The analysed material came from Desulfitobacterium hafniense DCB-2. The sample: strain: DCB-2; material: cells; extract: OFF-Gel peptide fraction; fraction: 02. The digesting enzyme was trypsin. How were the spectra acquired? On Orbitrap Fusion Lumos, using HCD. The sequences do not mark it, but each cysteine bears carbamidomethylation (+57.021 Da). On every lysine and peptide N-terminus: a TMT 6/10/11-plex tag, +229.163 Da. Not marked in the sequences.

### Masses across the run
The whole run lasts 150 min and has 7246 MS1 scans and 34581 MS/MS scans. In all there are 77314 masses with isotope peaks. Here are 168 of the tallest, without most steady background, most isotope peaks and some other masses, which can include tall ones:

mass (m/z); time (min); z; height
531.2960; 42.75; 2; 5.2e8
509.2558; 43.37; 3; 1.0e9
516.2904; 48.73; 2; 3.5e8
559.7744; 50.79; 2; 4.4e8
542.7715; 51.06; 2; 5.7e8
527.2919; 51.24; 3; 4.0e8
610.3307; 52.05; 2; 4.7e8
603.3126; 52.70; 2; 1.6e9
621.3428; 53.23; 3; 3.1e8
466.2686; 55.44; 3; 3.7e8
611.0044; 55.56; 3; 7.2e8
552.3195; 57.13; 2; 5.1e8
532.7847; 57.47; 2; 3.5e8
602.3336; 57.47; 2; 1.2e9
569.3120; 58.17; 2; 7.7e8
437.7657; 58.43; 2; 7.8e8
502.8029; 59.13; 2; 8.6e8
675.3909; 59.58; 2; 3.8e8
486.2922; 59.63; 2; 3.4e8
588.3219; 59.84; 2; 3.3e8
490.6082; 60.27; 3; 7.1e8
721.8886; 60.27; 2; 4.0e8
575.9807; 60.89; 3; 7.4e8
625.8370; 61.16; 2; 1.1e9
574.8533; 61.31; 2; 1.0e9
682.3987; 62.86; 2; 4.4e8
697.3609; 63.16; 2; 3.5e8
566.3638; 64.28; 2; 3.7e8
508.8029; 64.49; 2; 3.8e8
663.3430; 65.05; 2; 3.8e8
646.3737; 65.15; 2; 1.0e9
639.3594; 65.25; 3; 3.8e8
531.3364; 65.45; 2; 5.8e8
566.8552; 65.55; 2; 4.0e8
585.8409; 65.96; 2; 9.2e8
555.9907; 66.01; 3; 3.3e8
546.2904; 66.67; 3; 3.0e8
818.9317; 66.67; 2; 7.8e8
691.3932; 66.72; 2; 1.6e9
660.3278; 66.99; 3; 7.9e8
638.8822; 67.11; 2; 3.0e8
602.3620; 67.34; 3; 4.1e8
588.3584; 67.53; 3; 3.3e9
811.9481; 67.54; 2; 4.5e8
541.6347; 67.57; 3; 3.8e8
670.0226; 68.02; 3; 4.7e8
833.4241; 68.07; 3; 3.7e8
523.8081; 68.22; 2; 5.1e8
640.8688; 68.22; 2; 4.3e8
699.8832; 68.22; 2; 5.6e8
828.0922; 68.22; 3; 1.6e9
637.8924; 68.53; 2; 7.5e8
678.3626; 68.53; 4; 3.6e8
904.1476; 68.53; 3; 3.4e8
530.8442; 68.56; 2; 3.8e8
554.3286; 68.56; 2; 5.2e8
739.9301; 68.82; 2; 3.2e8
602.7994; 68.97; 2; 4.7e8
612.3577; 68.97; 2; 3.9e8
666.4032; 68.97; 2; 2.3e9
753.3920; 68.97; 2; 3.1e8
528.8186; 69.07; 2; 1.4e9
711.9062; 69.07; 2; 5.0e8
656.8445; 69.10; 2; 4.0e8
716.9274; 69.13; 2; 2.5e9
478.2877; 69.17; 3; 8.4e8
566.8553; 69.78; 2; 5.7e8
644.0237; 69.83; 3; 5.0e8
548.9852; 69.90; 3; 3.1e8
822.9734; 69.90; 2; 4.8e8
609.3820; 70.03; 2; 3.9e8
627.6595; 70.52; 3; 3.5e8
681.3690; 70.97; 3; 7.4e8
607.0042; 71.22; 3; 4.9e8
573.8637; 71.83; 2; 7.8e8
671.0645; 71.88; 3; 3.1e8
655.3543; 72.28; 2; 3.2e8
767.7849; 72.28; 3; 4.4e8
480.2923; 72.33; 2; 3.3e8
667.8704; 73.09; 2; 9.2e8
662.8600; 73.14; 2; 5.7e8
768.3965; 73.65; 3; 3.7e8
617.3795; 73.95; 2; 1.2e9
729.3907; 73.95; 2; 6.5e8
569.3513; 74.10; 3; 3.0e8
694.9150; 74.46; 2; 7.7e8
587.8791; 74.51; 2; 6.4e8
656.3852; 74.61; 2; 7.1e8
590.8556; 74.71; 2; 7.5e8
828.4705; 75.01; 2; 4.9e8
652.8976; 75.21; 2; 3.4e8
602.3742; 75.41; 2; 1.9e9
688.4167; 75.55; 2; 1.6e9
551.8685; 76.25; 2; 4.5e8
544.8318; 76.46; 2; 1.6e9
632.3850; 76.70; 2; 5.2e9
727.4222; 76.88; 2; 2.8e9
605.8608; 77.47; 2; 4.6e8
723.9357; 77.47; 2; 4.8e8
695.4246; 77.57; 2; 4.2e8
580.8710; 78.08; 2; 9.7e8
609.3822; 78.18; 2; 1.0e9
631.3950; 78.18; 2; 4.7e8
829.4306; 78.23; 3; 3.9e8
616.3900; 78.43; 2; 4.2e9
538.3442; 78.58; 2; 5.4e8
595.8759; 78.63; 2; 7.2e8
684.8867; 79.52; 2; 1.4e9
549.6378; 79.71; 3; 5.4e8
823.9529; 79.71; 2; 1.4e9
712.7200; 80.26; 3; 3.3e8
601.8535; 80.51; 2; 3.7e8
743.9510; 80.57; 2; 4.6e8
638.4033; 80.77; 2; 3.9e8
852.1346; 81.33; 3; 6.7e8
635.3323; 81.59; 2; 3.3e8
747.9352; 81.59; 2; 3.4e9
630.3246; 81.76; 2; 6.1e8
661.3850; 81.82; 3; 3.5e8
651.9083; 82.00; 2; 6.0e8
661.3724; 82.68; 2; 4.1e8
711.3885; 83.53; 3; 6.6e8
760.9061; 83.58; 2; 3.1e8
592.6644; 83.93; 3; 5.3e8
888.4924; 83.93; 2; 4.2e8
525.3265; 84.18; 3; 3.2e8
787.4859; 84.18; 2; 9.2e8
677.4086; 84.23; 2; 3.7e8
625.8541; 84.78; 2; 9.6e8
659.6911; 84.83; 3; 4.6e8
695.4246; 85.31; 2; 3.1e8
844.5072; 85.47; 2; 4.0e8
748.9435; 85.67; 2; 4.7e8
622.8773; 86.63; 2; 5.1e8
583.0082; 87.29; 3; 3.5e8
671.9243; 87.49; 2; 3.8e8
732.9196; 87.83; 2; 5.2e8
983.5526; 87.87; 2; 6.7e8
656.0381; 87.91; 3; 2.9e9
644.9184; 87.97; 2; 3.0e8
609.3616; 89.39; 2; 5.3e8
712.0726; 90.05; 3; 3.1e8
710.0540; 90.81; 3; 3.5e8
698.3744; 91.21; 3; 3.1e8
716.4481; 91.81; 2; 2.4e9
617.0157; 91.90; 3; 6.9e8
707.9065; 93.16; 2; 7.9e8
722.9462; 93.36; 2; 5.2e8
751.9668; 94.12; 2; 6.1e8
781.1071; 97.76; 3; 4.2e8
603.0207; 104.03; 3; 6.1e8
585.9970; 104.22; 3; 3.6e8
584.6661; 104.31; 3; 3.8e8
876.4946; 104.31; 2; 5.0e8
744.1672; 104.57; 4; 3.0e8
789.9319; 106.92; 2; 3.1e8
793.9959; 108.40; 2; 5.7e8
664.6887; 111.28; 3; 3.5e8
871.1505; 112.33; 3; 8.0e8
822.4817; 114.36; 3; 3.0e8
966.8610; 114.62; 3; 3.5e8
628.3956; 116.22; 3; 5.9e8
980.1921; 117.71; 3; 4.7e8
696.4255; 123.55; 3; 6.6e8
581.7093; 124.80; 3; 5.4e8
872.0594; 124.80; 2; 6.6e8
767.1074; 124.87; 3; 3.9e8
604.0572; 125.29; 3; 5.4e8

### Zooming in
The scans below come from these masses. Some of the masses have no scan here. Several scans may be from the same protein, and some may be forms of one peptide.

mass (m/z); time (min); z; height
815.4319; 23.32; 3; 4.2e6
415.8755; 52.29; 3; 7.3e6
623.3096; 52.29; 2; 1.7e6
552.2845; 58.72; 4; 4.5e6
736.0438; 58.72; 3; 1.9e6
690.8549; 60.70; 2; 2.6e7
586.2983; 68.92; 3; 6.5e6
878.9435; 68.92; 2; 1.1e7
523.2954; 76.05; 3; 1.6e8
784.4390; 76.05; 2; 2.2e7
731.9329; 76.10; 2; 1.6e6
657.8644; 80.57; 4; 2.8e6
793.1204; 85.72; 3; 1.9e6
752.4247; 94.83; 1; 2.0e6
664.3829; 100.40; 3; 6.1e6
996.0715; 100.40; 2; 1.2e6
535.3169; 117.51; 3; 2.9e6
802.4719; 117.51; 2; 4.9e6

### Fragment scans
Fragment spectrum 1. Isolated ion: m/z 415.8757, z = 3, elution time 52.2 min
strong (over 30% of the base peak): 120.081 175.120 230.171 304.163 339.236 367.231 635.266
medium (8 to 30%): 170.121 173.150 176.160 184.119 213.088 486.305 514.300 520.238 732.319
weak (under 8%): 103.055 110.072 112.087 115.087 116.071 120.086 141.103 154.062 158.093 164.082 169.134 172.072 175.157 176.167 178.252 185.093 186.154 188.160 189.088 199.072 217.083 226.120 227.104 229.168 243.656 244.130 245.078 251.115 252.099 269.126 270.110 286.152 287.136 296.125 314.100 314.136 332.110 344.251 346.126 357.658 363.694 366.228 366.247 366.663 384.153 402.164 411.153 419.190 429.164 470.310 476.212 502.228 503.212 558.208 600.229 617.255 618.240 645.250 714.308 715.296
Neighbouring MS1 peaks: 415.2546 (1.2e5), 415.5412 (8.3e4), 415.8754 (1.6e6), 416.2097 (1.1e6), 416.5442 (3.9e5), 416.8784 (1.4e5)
Interpretation: HFPDTDER (0.99)
Protein: 2-C-methyl-D-erythritol 2,4-cyclodiphosphate synthase (ispF, B8G1T9)
Assignments:
imm(H)	110.07
imm(R-NH3)	112.09
imm(F)	120.08
y1-NH3	158.09
y1	175.12
b1 2+	184.12
int. PD-CO	185.09
int. DT-CO	189.09
int. DT-H2O	199.07
int. PD	213.09
int. DT	217.08
intact tag	230.17
int. DE	245.08
y2-H2O	286.15
y2-NH3	287.14
int. PDT-H2O	296.13
y2	304.16
int. DTD-H2O	314.10
int. PDT	314.14
int. DTD	332.11
a1	339.24
int. TDE	346.13
y6-H2O 2+	357.66
b4 2+	363.69
y6 2+	366.66
b1	367.23
y3-NH3	402.16
y3	419.19
int. PDTD	429.16
a2	486.31
y4-H2O	502.23
y4-NH3	503.21
b2	514.30
y4	520.24
int. PDTDE	558.21
y5-H2O	617.26
y5-NH3	618.24
y5	635.27
y6-H2O	714.31
y6-NH3	715.30
y6	732.32

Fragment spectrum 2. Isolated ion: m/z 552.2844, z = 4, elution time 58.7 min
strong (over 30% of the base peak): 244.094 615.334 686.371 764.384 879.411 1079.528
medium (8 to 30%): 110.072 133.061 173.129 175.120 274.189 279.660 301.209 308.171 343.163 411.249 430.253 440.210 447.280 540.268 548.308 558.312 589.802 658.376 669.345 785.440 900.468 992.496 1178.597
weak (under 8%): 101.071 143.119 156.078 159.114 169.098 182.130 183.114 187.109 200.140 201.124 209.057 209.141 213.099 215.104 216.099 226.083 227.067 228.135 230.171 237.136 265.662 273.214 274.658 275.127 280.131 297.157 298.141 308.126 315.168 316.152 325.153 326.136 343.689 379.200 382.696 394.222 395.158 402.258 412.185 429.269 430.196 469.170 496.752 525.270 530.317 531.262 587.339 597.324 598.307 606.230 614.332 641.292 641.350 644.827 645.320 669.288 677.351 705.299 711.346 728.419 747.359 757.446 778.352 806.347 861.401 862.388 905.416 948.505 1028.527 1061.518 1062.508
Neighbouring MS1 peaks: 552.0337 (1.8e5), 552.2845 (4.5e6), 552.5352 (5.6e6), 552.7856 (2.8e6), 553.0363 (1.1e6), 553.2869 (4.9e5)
Interpretation: AEQGAVDQVSIDSEHHVR (0.99)
Protein: Ferredoxin (Dhaf_1265, B8G1A7)
Assignments:
imm(Q)	101.07
imm(H)	110.07
int. VS-CO	159.11
int. VS-H2O	169.10
int. SI-CO	173.13
y1	175.12
int. SI-H2O	183.11
int. VS	187.11
int. QV-CO	200.14
int. SI	201.12
int. HV-CO	209.14
int. VD	215.10
int. DQ-CO	216.10
int. QV	228.14
intact tag	230.17
int. HV	237.14
int. DQ	244.09
a1	273.21
y2	274.19
y4 2+	274.66
int. HH	275.13
int. QVS-H2O	297.16
int. SID-H2O	298.14
b1	301.21
int. QVS	315.17
int. SID	316.15
int. VDQ	343.16
y6 2+	382.70
y3-NH3	394.22
a2	402.26
y3	411.25
int. DQVS	430.20
b2	430.25
y7 2+	440.21
int. DSEH	469.17
y8 2+	496.75
a3	530.32
y9 2+	540.27
y4	548.31
b3	558.31
a4	587.34
y10 2+	589.80
b4-H2O	597.32
b4-NH3	598.31
b4	615.33
y11-H2O 2+	644.83
y11-NH3 2+	645.32
a5	658.38
b5-NH3	669.35
y5	677.35
b5	686.37
y12 2+	711.35
y6-NH3	747.36
a6	757.45
y6	764.38
b6	785.44
y7-H2O	861.40
y7-NH3	862.39
y7	879.41
b7	900.47
y8	992.50
b8	1028.53
y9-H2O	1061.52
y9-NH3	1062.51
y9	1079.53
y10	1178.60

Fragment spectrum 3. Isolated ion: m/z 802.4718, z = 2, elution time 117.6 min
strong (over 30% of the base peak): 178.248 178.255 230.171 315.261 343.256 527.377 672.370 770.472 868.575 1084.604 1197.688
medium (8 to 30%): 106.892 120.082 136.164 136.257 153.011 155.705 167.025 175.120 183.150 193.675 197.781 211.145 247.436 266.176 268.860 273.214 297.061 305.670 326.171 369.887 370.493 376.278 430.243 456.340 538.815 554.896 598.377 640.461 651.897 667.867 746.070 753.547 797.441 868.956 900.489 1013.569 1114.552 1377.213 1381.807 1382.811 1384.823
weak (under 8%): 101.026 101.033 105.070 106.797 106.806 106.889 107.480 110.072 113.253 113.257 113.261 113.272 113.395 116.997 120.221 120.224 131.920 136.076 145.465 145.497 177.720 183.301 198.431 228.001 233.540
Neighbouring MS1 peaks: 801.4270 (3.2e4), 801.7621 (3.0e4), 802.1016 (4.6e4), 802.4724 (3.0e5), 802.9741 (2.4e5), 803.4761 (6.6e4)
Interpretation: IIAILDLETAM(ox)R (0.99)
Protein: DUF370 domain-containing protein (Dhaf_0004, B8FXW9)
Assignments:
y1	175.12
intact tag	230.17
a1	315.26
b1	343.26
y4-CH4SO	430.24
b2	456.34
b3	527.38
b4	640.46
y6-CH4SO	672.37
b5	753.55
p-CH4SO 2+	770.47
b6	868.58
y9-CH4SO	1013.57
y10-CH4SO	1084.60
y11-CH4SO	1197.69

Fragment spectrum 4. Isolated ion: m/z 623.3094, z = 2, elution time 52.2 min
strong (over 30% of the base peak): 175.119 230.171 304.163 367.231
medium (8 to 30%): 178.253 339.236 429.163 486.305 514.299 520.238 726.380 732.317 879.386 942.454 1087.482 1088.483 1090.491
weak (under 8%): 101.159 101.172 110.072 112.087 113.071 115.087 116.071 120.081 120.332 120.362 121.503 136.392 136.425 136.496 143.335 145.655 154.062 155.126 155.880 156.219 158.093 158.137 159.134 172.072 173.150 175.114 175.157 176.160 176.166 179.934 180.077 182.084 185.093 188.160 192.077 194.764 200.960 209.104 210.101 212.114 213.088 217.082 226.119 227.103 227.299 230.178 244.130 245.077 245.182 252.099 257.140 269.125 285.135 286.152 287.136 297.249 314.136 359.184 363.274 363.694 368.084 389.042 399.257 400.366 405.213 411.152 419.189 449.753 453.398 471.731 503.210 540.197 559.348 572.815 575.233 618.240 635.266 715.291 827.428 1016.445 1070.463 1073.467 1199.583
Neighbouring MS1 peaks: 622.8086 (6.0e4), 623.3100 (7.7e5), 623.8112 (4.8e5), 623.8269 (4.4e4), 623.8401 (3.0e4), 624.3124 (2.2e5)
The same neutral mass as scan 1, at another charge and at about the same time. Recurring here: scan 1's b2, b4 2+, y1, y2, y3, y4, y5 and y6.
Interpretation: HFPDTDER (0.99)
Protein: 2-C-methyl-D-erythritol 2,4-cyclodiphosphate synthase (ispF, B8G1T9)
Assignments:
imm(H)	110.07
imm(R-NH3)	112.09
imm(F)	120.08
y1-NH3	158.09
y1	175.12
int. PD-CO	185.09
int. PD	213.09
int. DT	217.08
intact tag	230.17
int. DE	245.08
y2-H2O	286.15
y2-NH3	287.14
y2	304.16
int. PDT	314.14
a1	339.24
b4 2+	363.69
b1	367.23
b5-H2O 2+	405.21
y3	419.19
int. PDTD	429.16
b6 2+	471.73
a2	486.31
y4-NH3	503.21
b2	514.30
y4	520.24
y5-NH3	618.24
y5	635.27
y6-NH3	715.29
b4	726.38
y6	732.32
b5	827.43
y7	879.39
b6	942.45

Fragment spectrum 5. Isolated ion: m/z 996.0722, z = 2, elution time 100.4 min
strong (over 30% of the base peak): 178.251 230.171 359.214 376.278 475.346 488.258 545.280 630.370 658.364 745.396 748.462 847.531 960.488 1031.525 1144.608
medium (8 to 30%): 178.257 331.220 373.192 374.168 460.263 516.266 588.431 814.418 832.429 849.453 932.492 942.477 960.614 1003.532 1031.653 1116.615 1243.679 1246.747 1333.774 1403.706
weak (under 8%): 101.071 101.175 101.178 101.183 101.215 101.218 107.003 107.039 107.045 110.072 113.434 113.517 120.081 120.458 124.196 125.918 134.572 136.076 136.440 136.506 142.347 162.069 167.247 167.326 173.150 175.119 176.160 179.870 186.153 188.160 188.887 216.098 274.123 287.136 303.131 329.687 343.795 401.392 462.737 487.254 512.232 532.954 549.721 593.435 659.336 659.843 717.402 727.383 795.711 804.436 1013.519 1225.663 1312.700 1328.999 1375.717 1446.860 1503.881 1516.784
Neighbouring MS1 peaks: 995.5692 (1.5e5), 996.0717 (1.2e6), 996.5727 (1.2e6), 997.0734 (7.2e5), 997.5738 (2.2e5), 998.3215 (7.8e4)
Interpretation: EEGISSQAIVCLVK (0.99)
Protein: 2-C-methyl-D-erythritol 2,4-cyclodiphosphate synthase (ispF, B8G1T9)
Assignments:
imm(Q)	101.07
int. SQ	216.10
intact tag	230.17
int. CL	274.12
int. SQA	287.14
int. SSQ	303.13
a1	331.22
b1	359.21
int. IVC	373.19
int. SSQA	374.17
y1	376.28
a2	460.26
y2	475.35
b2	488.26
b3	545.28
y3	588.43
a4	630.37
b4	658.36
a5	717.40
b5-H2O	727.38
b5	745.40
y4	748.46
a6	804.44
b6-H2O	814.42
b6	832.43
y5	847.53
a7	932.49
b7-H2O	942.48
b7	960.49
y6	960.61
a8	1003.53
b8-H2O	1013.52
b8	1031.53
y7	1031.65
a9	1116.62
b9	1144.61
b10-H2O	1225.66
b10	1243.68
y9	1246.75
y10	1333.77
a11	1375.72
b11	1403.71
y11	1446.86
y12	1503.88
b12	1516.78

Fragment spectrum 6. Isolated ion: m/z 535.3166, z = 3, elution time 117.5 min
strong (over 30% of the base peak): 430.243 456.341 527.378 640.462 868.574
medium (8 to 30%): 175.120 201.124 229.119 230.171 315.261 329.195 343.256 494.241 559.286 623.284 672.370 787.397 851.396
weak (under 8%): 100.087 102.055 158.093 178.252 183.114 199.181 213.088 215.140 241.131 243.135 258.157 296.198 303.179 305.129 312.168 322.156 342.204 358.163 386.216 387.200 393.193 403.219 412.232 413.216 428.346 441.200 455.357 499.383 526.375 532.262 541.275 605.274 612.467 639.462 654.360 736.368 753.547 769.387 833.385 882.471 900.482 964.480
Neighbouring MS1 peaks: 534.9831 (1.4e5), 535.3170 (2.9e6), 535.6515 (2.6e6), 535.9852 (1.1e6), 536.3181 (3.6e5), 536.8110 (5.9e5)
Same neutral mass as scan 3, at another charge and at about the same time. The peaks in common include that scan's b1, b2, b3, b4, b5, b6 and y1.
Interpretation: IIAILDLETAM(ox)R (0.99)
Protein: DUF370 domain-containing protein (Dhaf_0004, B8FXW9)
Assignments:
imm(E)	102.06
y1-NH3	158.09
y1	175.12
int. LD-CO	201.12
int. LE-CO	215.14
int. LD	229.12
intact tag	230.17
int. LE	243.14
y2-CH4SO	258.16
y2-NH3	305.13
a1	315.26
y2	322.16
y3-CH4SO	329.20
int. ILD	342.20
b1	343.26
int. DLE	358.16
y3	393.19
a2	428.35
y4-CH4SO	430.24
b2	456.34
y4	494.24
a3	499.38
b3	527.38
y5-CH4SO	559.29
y5-H2O	605.27
a4	612.47
y5	623.28
b4	640.46
y6-CH4SO	672.37
y6	736.37
b5	753.55
y7-CH4SO	787.40
y7-H2O	833.39
y7	851.40
b6	868.57
y8-CH4SO	900.48
y8	964.48

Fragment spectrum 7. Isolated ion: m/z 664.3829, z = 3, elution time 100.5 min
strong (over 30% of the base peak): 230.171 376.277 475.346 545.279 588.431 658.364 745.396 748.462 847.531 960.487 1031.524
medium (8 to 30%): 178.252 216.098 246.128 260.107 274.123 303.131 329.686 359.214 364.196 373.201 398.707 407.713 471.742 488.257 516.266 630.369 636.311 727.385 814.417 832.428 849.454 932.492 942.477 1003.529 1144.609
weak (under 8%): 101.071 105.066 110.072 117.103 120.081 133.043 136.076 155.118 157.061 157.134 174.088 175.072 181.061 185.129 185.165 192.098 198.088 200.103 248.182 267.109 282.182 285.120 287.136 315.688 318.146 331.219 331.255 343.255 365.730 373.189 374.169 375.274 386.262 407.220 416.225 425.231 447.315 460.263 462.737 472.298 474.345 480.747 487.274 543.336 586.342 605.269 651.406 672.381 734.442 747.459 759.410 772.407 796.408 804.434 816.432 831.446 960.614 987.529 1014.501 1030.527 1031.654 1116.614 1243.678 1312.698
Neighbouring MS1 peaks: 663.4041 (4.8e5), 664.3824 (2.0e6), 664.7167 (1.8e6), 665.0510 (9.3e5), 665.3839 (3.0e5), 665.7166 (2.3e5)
The same neutral mass as scan 5, at another charge and at about the same time. Shared peaks include that scan's b10, y1, y2, y3, y4, y5, y6 and y7.
Interpretation: EEGISSQAIVCLVK (0.99)
Protein: 2-C-methyl-D-erythritol 2,4-cyclodiphosphate synthase (ispF, B8G1T9)
Assignments:
imm(Q)	101.07
imm(C(cam))	133.04
int. SS-H2O	157.06
int. AI-CO	157.13
int. SS	175.07
int. AI	185.13
int. SQ-H2O	198.09
int. QA	200.10
int. SQ	216.10
intact tag	230.17
int. CL-CO	246.13
int. VC	260.11
int. CL	274.12
int. SSQ-H2O	285.12
int. SQA	287.14
int. SSQ	303.13
a1	331.22
b1	359.21
int. IVC	373.19
int. SSQA	374.17
y1	376.28
a2	460.26
y6-NH3 2+	472.30
y2	475.35
b2	488.26
b3	545.28
y3	588.43
a4	630.37
b4	658.36
b5-H2O	727.39
b5	745.40
y4	748.46
a6	804.43
b6-H2O	814.42
b6	832.43
y5	847.53
a7	932.49
b7-H2O	942.48
b7	960.49
y6	960.61
a8	1003.53
b8-NH3	1014.50
b8	1031.52
y7	1031.65
a9	1116.61
b9	1144.61
b10	1243.68

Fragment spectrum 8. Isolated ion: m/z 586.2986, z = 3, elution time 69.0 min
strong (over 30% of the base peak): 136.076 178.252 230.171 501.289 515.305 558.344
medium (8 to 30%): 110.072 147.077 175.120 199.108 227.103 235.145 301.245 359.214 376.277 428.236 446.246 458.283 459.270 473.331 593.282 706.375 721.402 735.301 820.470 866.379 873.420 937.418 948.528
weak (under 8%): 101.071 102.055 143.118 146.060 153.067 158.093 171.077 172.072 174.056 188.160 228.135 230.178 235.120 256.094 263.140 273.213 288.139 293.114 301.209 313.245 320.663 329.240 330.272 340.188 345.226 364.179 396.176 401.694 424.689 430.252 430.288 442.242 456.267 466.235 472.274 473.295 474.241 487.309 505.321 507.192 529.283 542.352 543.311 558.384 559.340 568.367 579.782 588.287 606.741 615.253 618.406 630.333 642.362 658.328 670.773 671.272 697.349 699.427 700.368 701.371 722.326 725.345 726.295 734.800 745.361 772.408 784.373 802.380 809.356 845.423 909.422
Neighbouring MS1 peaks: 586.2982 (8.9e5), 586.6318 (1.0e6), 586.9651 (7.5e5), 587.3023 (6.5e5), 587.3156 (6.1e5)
Interpretation: ESM(ox)ESGAVYVNGIR (0.99)
Protein: Tyrosine--tRNA ligase (tyrS, B8G0N6)
Assignments:
imm(E)	102.06
imm(Y)	136.08
y1-NH3	158.09
y1	175.12
int. GAV	228.14
intact tag	230.17
y3	345.23
b1	359.21
b2-H2O	428.24
y4-NH3	442.24
b2	446.25
y4	459.27
b3-CH4SO	529.28
b3	593.28
b4-CH4SO	658.33
y6	721.40
b4	722.33
b5-CH4SO	745.36
b6-CH4SO	802.38
b5	809.36
y7	820.47
b6	866.38
b7-CH4SO	873.42
a7	909.42
b7	937.42
y9	948.53

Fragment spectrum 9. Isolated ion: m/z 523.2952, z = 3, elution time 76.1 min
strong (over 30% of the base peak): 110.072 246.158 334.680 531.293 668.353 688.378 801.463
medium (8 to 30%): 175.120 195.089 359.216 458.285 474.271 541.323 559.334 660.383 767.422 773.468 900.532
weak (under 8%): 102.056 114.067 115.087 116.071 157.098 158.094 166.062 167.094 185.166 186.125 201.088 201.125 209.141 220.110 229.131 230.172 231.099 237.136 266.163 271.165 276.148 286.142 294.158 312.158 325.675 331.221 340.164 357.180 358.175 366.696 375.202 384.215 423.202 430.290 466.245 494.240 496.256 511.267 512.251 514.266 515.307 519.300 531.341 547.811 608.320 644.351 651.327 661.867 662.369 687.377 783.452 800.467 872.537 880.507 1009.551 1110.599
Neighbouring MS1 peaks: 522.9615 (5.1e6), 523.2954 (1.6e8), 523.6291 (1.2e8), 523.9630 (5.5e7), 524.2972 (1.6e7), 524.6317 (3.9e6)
Interpretation: EVTELVHGVEAR (0.99)
Protein: Tyrosine--tRNA ligase (tyrS, B8G0N6)
Assignments:
imm(E)	102.06
imm(H)	110.07
int. GV	157.10
y1-NH3	158.09
int. HG-CO	167.09
y1	175.12
int. HG	195.09
int. EA	201.09
int. VT	201.13
int. VH-CO	209.14
y2-NH3	229.13
intact tag	230.17
int. TE	231.10
int. VH	237.14
y2	246.16
int. GVE	286.14
int. VHG	294.16
y6-H2O 2+	325.68
a1	331.22
y6 2+	334.68
int. GVEA	357.18
y3-NH3	358.18
b1	359.22
y3	375.20
y7 2+	384.22
int. HGVE	423.20
a2	430.29
b2	458.29
y4	474.27
y5-NH3	514.27
b7 2+	519.30
y5	531.29
a3	531.34
b3-H2O	541.32
b8 2+	547.81
b3	559.33
y6-NH3	651.33
a4	660.38
b10 2+	661.87
y6	668.35
b4	688.38
y7	767.42
a5	773.47
b5-H2O	783.45
b5	801.46
a6	872.54
y8	880.51
b6	900.53
y9	1009.55
y10	1110.60

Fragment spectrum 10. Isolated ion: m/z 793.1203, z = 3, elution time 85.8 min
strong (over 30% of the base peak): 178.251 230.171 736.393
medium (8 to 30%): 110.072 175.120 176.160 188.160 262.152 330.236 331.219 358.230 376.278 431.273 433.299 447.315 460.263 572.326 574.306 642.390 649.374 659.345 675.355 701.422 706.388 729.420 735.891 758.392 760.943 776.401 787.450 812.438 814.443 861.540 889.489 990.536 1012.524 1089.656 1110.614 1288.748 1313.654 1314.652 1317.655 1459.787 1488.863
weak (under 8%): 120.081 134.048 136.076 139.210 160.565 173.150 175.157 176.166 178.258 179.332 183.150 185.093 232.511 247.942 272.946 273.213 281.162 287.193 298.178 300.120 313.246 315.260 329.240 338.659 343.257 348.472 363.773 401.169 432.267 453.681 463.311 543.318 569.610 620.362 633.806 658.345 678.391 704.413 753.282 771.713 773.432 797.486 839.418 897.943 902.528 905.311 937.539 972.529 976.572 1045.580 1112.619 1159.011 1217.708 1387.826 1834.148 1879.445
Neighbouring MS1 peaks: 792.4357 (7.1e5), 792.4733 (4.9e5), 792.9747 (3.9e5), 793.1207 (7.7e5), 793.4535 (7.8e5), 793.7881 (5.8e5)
Interpretation: QTDTTLTVAQLDKIESR (0.99)
Protein: Tyrosine--tRNA ligase (tyrS, B8G0N6)
Assignments:
y1	175.12
intact tag	230.17
y2	262.15
a1	330.24
b1	358.23
y5 2+	431.27
b3	574.31
b4	675.36
b5-H2O	758.39
b5	776.40
p-NH3 3+	787.45
y5	861.54
b6	889.49
y14 2+	902.53
b13 2+	937.54
b7-H2O	972.53
y6	976.57
b7	990.54
y7	1089.66
y8	1217.71
y9	1288.75
y10	1387.83
y11	1488.86

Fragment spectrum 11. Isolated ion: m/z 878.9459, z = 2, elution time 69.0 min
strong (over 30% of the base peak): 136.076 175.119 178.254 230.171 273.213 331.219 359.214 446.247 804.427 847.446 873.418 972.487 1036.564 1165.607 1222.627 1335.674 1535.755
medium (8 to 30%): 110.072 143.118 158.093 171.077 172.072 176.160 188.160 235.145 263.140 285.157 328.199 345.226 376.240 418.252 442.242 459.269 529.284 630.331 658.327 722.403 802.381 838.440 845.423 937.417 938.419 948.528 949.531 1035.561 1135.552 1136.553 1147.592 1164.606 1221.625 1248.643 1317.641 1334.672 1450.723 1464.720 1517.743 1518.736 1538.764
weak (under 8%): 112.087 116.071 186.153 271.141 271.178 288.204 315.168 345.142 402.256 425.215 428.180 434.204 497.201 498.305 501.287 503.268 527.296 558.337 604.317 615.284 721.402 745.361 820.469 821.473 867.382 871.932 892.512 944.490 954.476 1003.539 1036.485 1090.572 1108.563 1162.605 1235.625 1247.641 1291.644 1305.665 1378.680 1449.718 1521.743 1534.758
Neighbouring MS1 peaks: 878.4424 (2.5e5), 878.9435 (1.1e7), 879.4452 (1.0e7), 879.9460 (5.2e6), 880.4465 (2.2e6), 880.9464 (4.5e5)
The same neutral mass as scan 8, in a different charge state and at about the same time. The peaks in common include that scan's b2, b7, y1, y3, y4, y6, y7 and y9.
Interpretation: ESM(ox)ESGAVYVNGIR (0.99)
Protein: Tyrosine--tRNA ligase (tyrS, B8G0N6)
Assignments:
imm(R-NH3)	112.09
imm(Y)	136.08
y1-NH3	158.09
y1	175.12
intact tag	230.17
int. VNG	271.14
y2-NH3	271.18
int. NGI	285.16
y2	288.20
int. SGAV	315.17
y3-NH3	328.20
a1	331.22
int. ESGA	345.14
y3	345.23
b1	359.21
a2	418.25
int. YVNG	434.20
y4-NH3	442.24
b2	446.25
y4	459.27
b3-CH4SO	529.28
y5	558.34
b4-CH4SO	658.33
y6	721.40
b5-CH4SO	745.36
b6-CH4SO	802.38
y7	820.47
b7-CH4SO	873.42
b7	937.42
b7 M+1	938.42
y9	948.53
y9 M+1	949.53
b8-CH4SO	972.49
y10	1035.56
b8	1036.49
b9-CH4SO	1135.55
y11	1164.61
y12-CH4SO	1247.64
y13-CH4SO	1334.67

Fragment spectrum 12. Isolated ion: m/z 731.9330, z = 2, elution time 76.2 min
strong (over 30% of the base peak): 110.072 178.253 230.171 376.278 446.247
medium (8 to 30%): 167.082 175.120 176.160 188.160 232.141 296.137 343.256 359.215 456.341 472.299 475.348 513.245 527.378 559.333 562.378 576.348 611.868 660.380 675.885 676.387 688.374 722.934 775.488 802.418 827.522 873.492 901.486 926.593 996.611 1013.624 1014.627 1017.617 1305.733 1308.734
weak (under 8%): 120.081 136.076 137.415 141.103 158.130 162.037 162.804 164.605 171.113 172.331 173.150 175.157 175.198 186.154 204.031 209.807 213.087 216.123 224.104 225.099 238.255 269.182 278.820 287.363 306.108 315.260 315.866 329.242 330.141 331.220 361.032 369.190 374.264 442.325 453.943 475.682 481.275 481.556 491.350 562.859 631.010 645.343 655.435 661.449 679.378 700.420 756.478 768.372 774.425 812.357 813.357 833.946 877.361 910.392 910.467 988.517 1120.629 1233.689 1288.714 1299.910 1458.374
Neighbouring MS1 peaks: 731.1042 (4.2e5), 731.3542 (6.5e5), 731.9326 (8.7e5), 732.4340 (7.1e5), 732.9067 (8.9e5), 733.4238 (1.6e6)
Interpretation: TDLENVSVK (0.99)
Protein: 2-C-methyl-D-erythritol 2,4-cyclodiphosphate synthase (ispF, B8G1T9)
Assignments:
intact tag	230.17
b1	331.22
y1	376.28
b2	446.25
y2	475.35
b3	559.33
y3	562.38
a4	660.38
y4	661.45
b4	688.37
p-H2O 2+	722.93
a5	774.43
y5	775.49
b5	802.42
a6	873.49
b6	901.49
b7	988.52
y7	1017.62

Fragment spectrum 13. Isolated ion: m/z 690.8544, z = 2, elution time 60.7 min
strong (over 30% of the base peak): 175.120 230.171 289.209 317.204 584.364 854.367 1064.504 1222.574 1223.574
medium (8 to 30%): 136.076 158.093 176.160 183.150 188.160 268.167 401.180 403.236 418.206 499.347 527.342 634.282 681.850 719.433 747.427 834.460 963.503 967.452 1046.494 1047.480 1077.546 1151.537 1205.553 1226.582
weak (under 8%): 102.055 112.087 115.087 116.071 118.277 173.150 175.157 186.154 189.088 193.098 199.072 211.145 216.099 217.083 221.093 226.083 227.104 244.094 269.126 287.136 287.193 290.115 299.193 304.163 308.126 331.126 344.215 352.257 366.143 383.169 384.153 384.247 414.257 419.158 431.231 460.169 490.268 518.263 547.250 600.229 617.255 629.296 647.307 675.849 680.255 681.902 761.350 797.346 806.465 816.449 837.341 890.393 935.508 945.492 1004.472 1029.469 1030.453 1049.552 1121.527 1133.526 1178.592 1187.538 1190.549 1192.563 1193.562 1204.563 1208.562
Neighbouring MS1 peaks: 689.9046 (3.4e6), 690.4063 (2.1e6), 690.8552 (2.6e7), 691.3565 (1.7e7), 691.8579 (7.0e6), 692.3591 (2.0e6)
Interpretation: FEQLSEQDR (0.75); alternatively anything else (0.25)
Protein: PF13835 domain protein (Dhaf_0669, B8FVU8), if the peptide is right
Assignments:
imm(E)	102.06
imm(R-NH3)	112.09
y1-NH3	158.09
y1	175.12
intact tag	230.17
y3-NH3	401.18
y3	418.21
y4	547.25
y5-NH3	617.26
y5	634.28
p-H2O 2+	681.85
a4	719.43
b4	747.43
a5	806.47
b5-H2O	816.45
b5	834.46
a6	935.51
b6-H2O	945.49
b6	963.50
y8	1004.47

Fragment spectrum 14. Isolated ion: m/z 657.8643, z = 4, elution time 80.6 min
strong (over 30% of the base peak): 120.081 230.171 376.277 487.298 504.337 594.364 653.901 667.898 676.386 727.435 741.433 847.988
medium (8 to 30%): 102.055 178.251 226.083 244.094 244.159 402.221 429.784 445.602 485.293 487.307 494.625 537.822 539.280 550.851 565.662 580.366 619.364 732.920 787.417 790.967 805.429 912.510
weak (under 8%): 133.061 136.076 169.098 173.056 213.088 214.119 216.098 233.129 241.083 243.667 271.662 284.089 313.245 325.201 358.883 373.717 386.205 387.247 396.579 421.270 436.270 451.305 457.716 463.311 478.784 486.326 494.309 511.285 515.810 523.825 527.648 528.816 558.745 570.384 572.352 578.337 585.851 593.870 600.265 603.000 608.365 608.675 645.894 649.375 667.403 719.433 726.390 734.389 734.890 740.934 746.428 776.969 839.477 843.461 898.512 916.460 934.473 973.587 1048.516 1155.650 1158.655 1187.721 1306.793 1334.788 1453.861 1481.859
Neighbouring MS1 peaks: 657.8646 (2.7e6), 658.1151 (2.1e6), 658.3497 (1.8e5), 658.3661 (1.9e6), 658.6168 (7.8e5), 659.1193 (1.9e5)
Interpretation: RKDDTIFFVNEEGDQK (0.99)
Protein: CRISPR-associated endonuclease Cas1 (cas1, Q24TT9)
Assignments:
imm(E)	102.06
imm(F)	120.08
int. GD	173.06
int. VN	214.12
int. NE-CO	216.10
int. NE-H2O	226.08
intact tag	230.17
int. NE	244.09
y2-NH3 2+	244.16
b4 3+	325.20
b5 3+	358.88
y1	376.28
b6 3+	396.58
b3-NH3 2+	421.27
b3 2+	429.78
b7 3+	445.60
b4-NH3 2+	478.78
y2-H2O	486.33
b4 2+	487.30
y2-NH3	487.31
b8 3+	494.63
y2	504.34
b9 3+	527.65
b5-H2O 2+	528.82
b5 2+	537.82
b10 3+	565.66
b6-NH3 2+	585.85
b6 2+	594.36
b11 3+	608.68
y3	619.36
b7 2+	667.90
y4	676.39
b8-NH3 2+	732.92
b8 2+	741.43
y5-H2O	787.42
b9 2+	790.97
y5	805.43
b10-NH3 2+	839.48
b10 2+	847.99
b11 2+	912.51
y6-H2O	916.46
y6	934.47
b4	973.59
y7	1048.52
b6	1187.72
a7	1306.79
b7	1334.79
a8	1453.86
b8	1481.86

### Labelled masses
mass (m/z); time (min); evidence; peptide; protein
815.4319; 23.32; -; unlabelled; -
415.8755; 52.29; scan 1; HFPDTDER; ispF
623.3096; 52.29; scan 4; HFPDTDER; ispF
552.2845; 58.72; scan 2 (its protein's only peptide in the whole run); AEQGAVDQVSIDSEHHVR; Ferredoxin (B8G1A7) (rests on one peptide)
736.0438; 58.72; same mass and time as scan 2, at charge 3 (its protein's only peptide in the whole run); AEQGAVDQVSIDSEHHVR; Ferredoxin (B8G1A7) (rests on one peptide)
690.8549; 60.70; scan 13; FEQLSEQDR (uncertain); PF13835 domain protein (B8FVU8), if the peptide is right
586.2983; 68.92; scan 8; ESM(ox)ESGAVYVNGIR; tyrS
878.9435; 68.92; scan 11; ESM(ox)ESGAVYVNGIR; tyrS
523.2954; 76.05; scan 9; EVTELVHGVEAR; tyrS
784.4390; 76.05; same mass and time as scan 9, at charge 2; EVTELVHGVEAR; tyrS
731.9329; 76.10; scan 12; TDLENVSVK; ispF
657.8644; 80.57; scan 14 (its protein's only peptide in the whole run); RKDDTIFFVNEEGDQK; cas1 (rests on one peptide)
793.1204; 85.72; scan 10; QTDTTLTVAQLDKIESR; tyrS
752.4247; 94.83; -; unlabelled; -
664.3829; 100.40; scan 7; EEGISSQAIVCLVK; ispF
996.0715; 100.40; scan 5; EEGISSQAIVCLVK; ispF
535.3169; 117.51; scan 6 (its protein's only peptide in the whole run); IIAILDLETAM(ox)R; DUF370 domain-containing protein (B8FXW9) (rests on one peptide)
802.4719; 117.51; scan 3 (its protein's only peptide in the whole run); IIAILDLETAM(ox)R; DUF370 domain-containing protein (B8FXW9) (rests on one peptide)

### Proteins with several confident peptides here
- Scans 1, 4, 5, 7 and 12: 3 peptides of 2-C-methyl-D-erythritol 2,4-cyclodiphosphate synthase (ispF, B8G1T9). These scans cover residues 61-68, 123-131 and 144-157 of its 158 residues.
- Scans 8, 9, 10 and 11: 3 peptides of Tyrosine--tRNA ligase (tyrS, B8G0N6). These scans cover residues 302-313 and 373-403 of its 420 residues.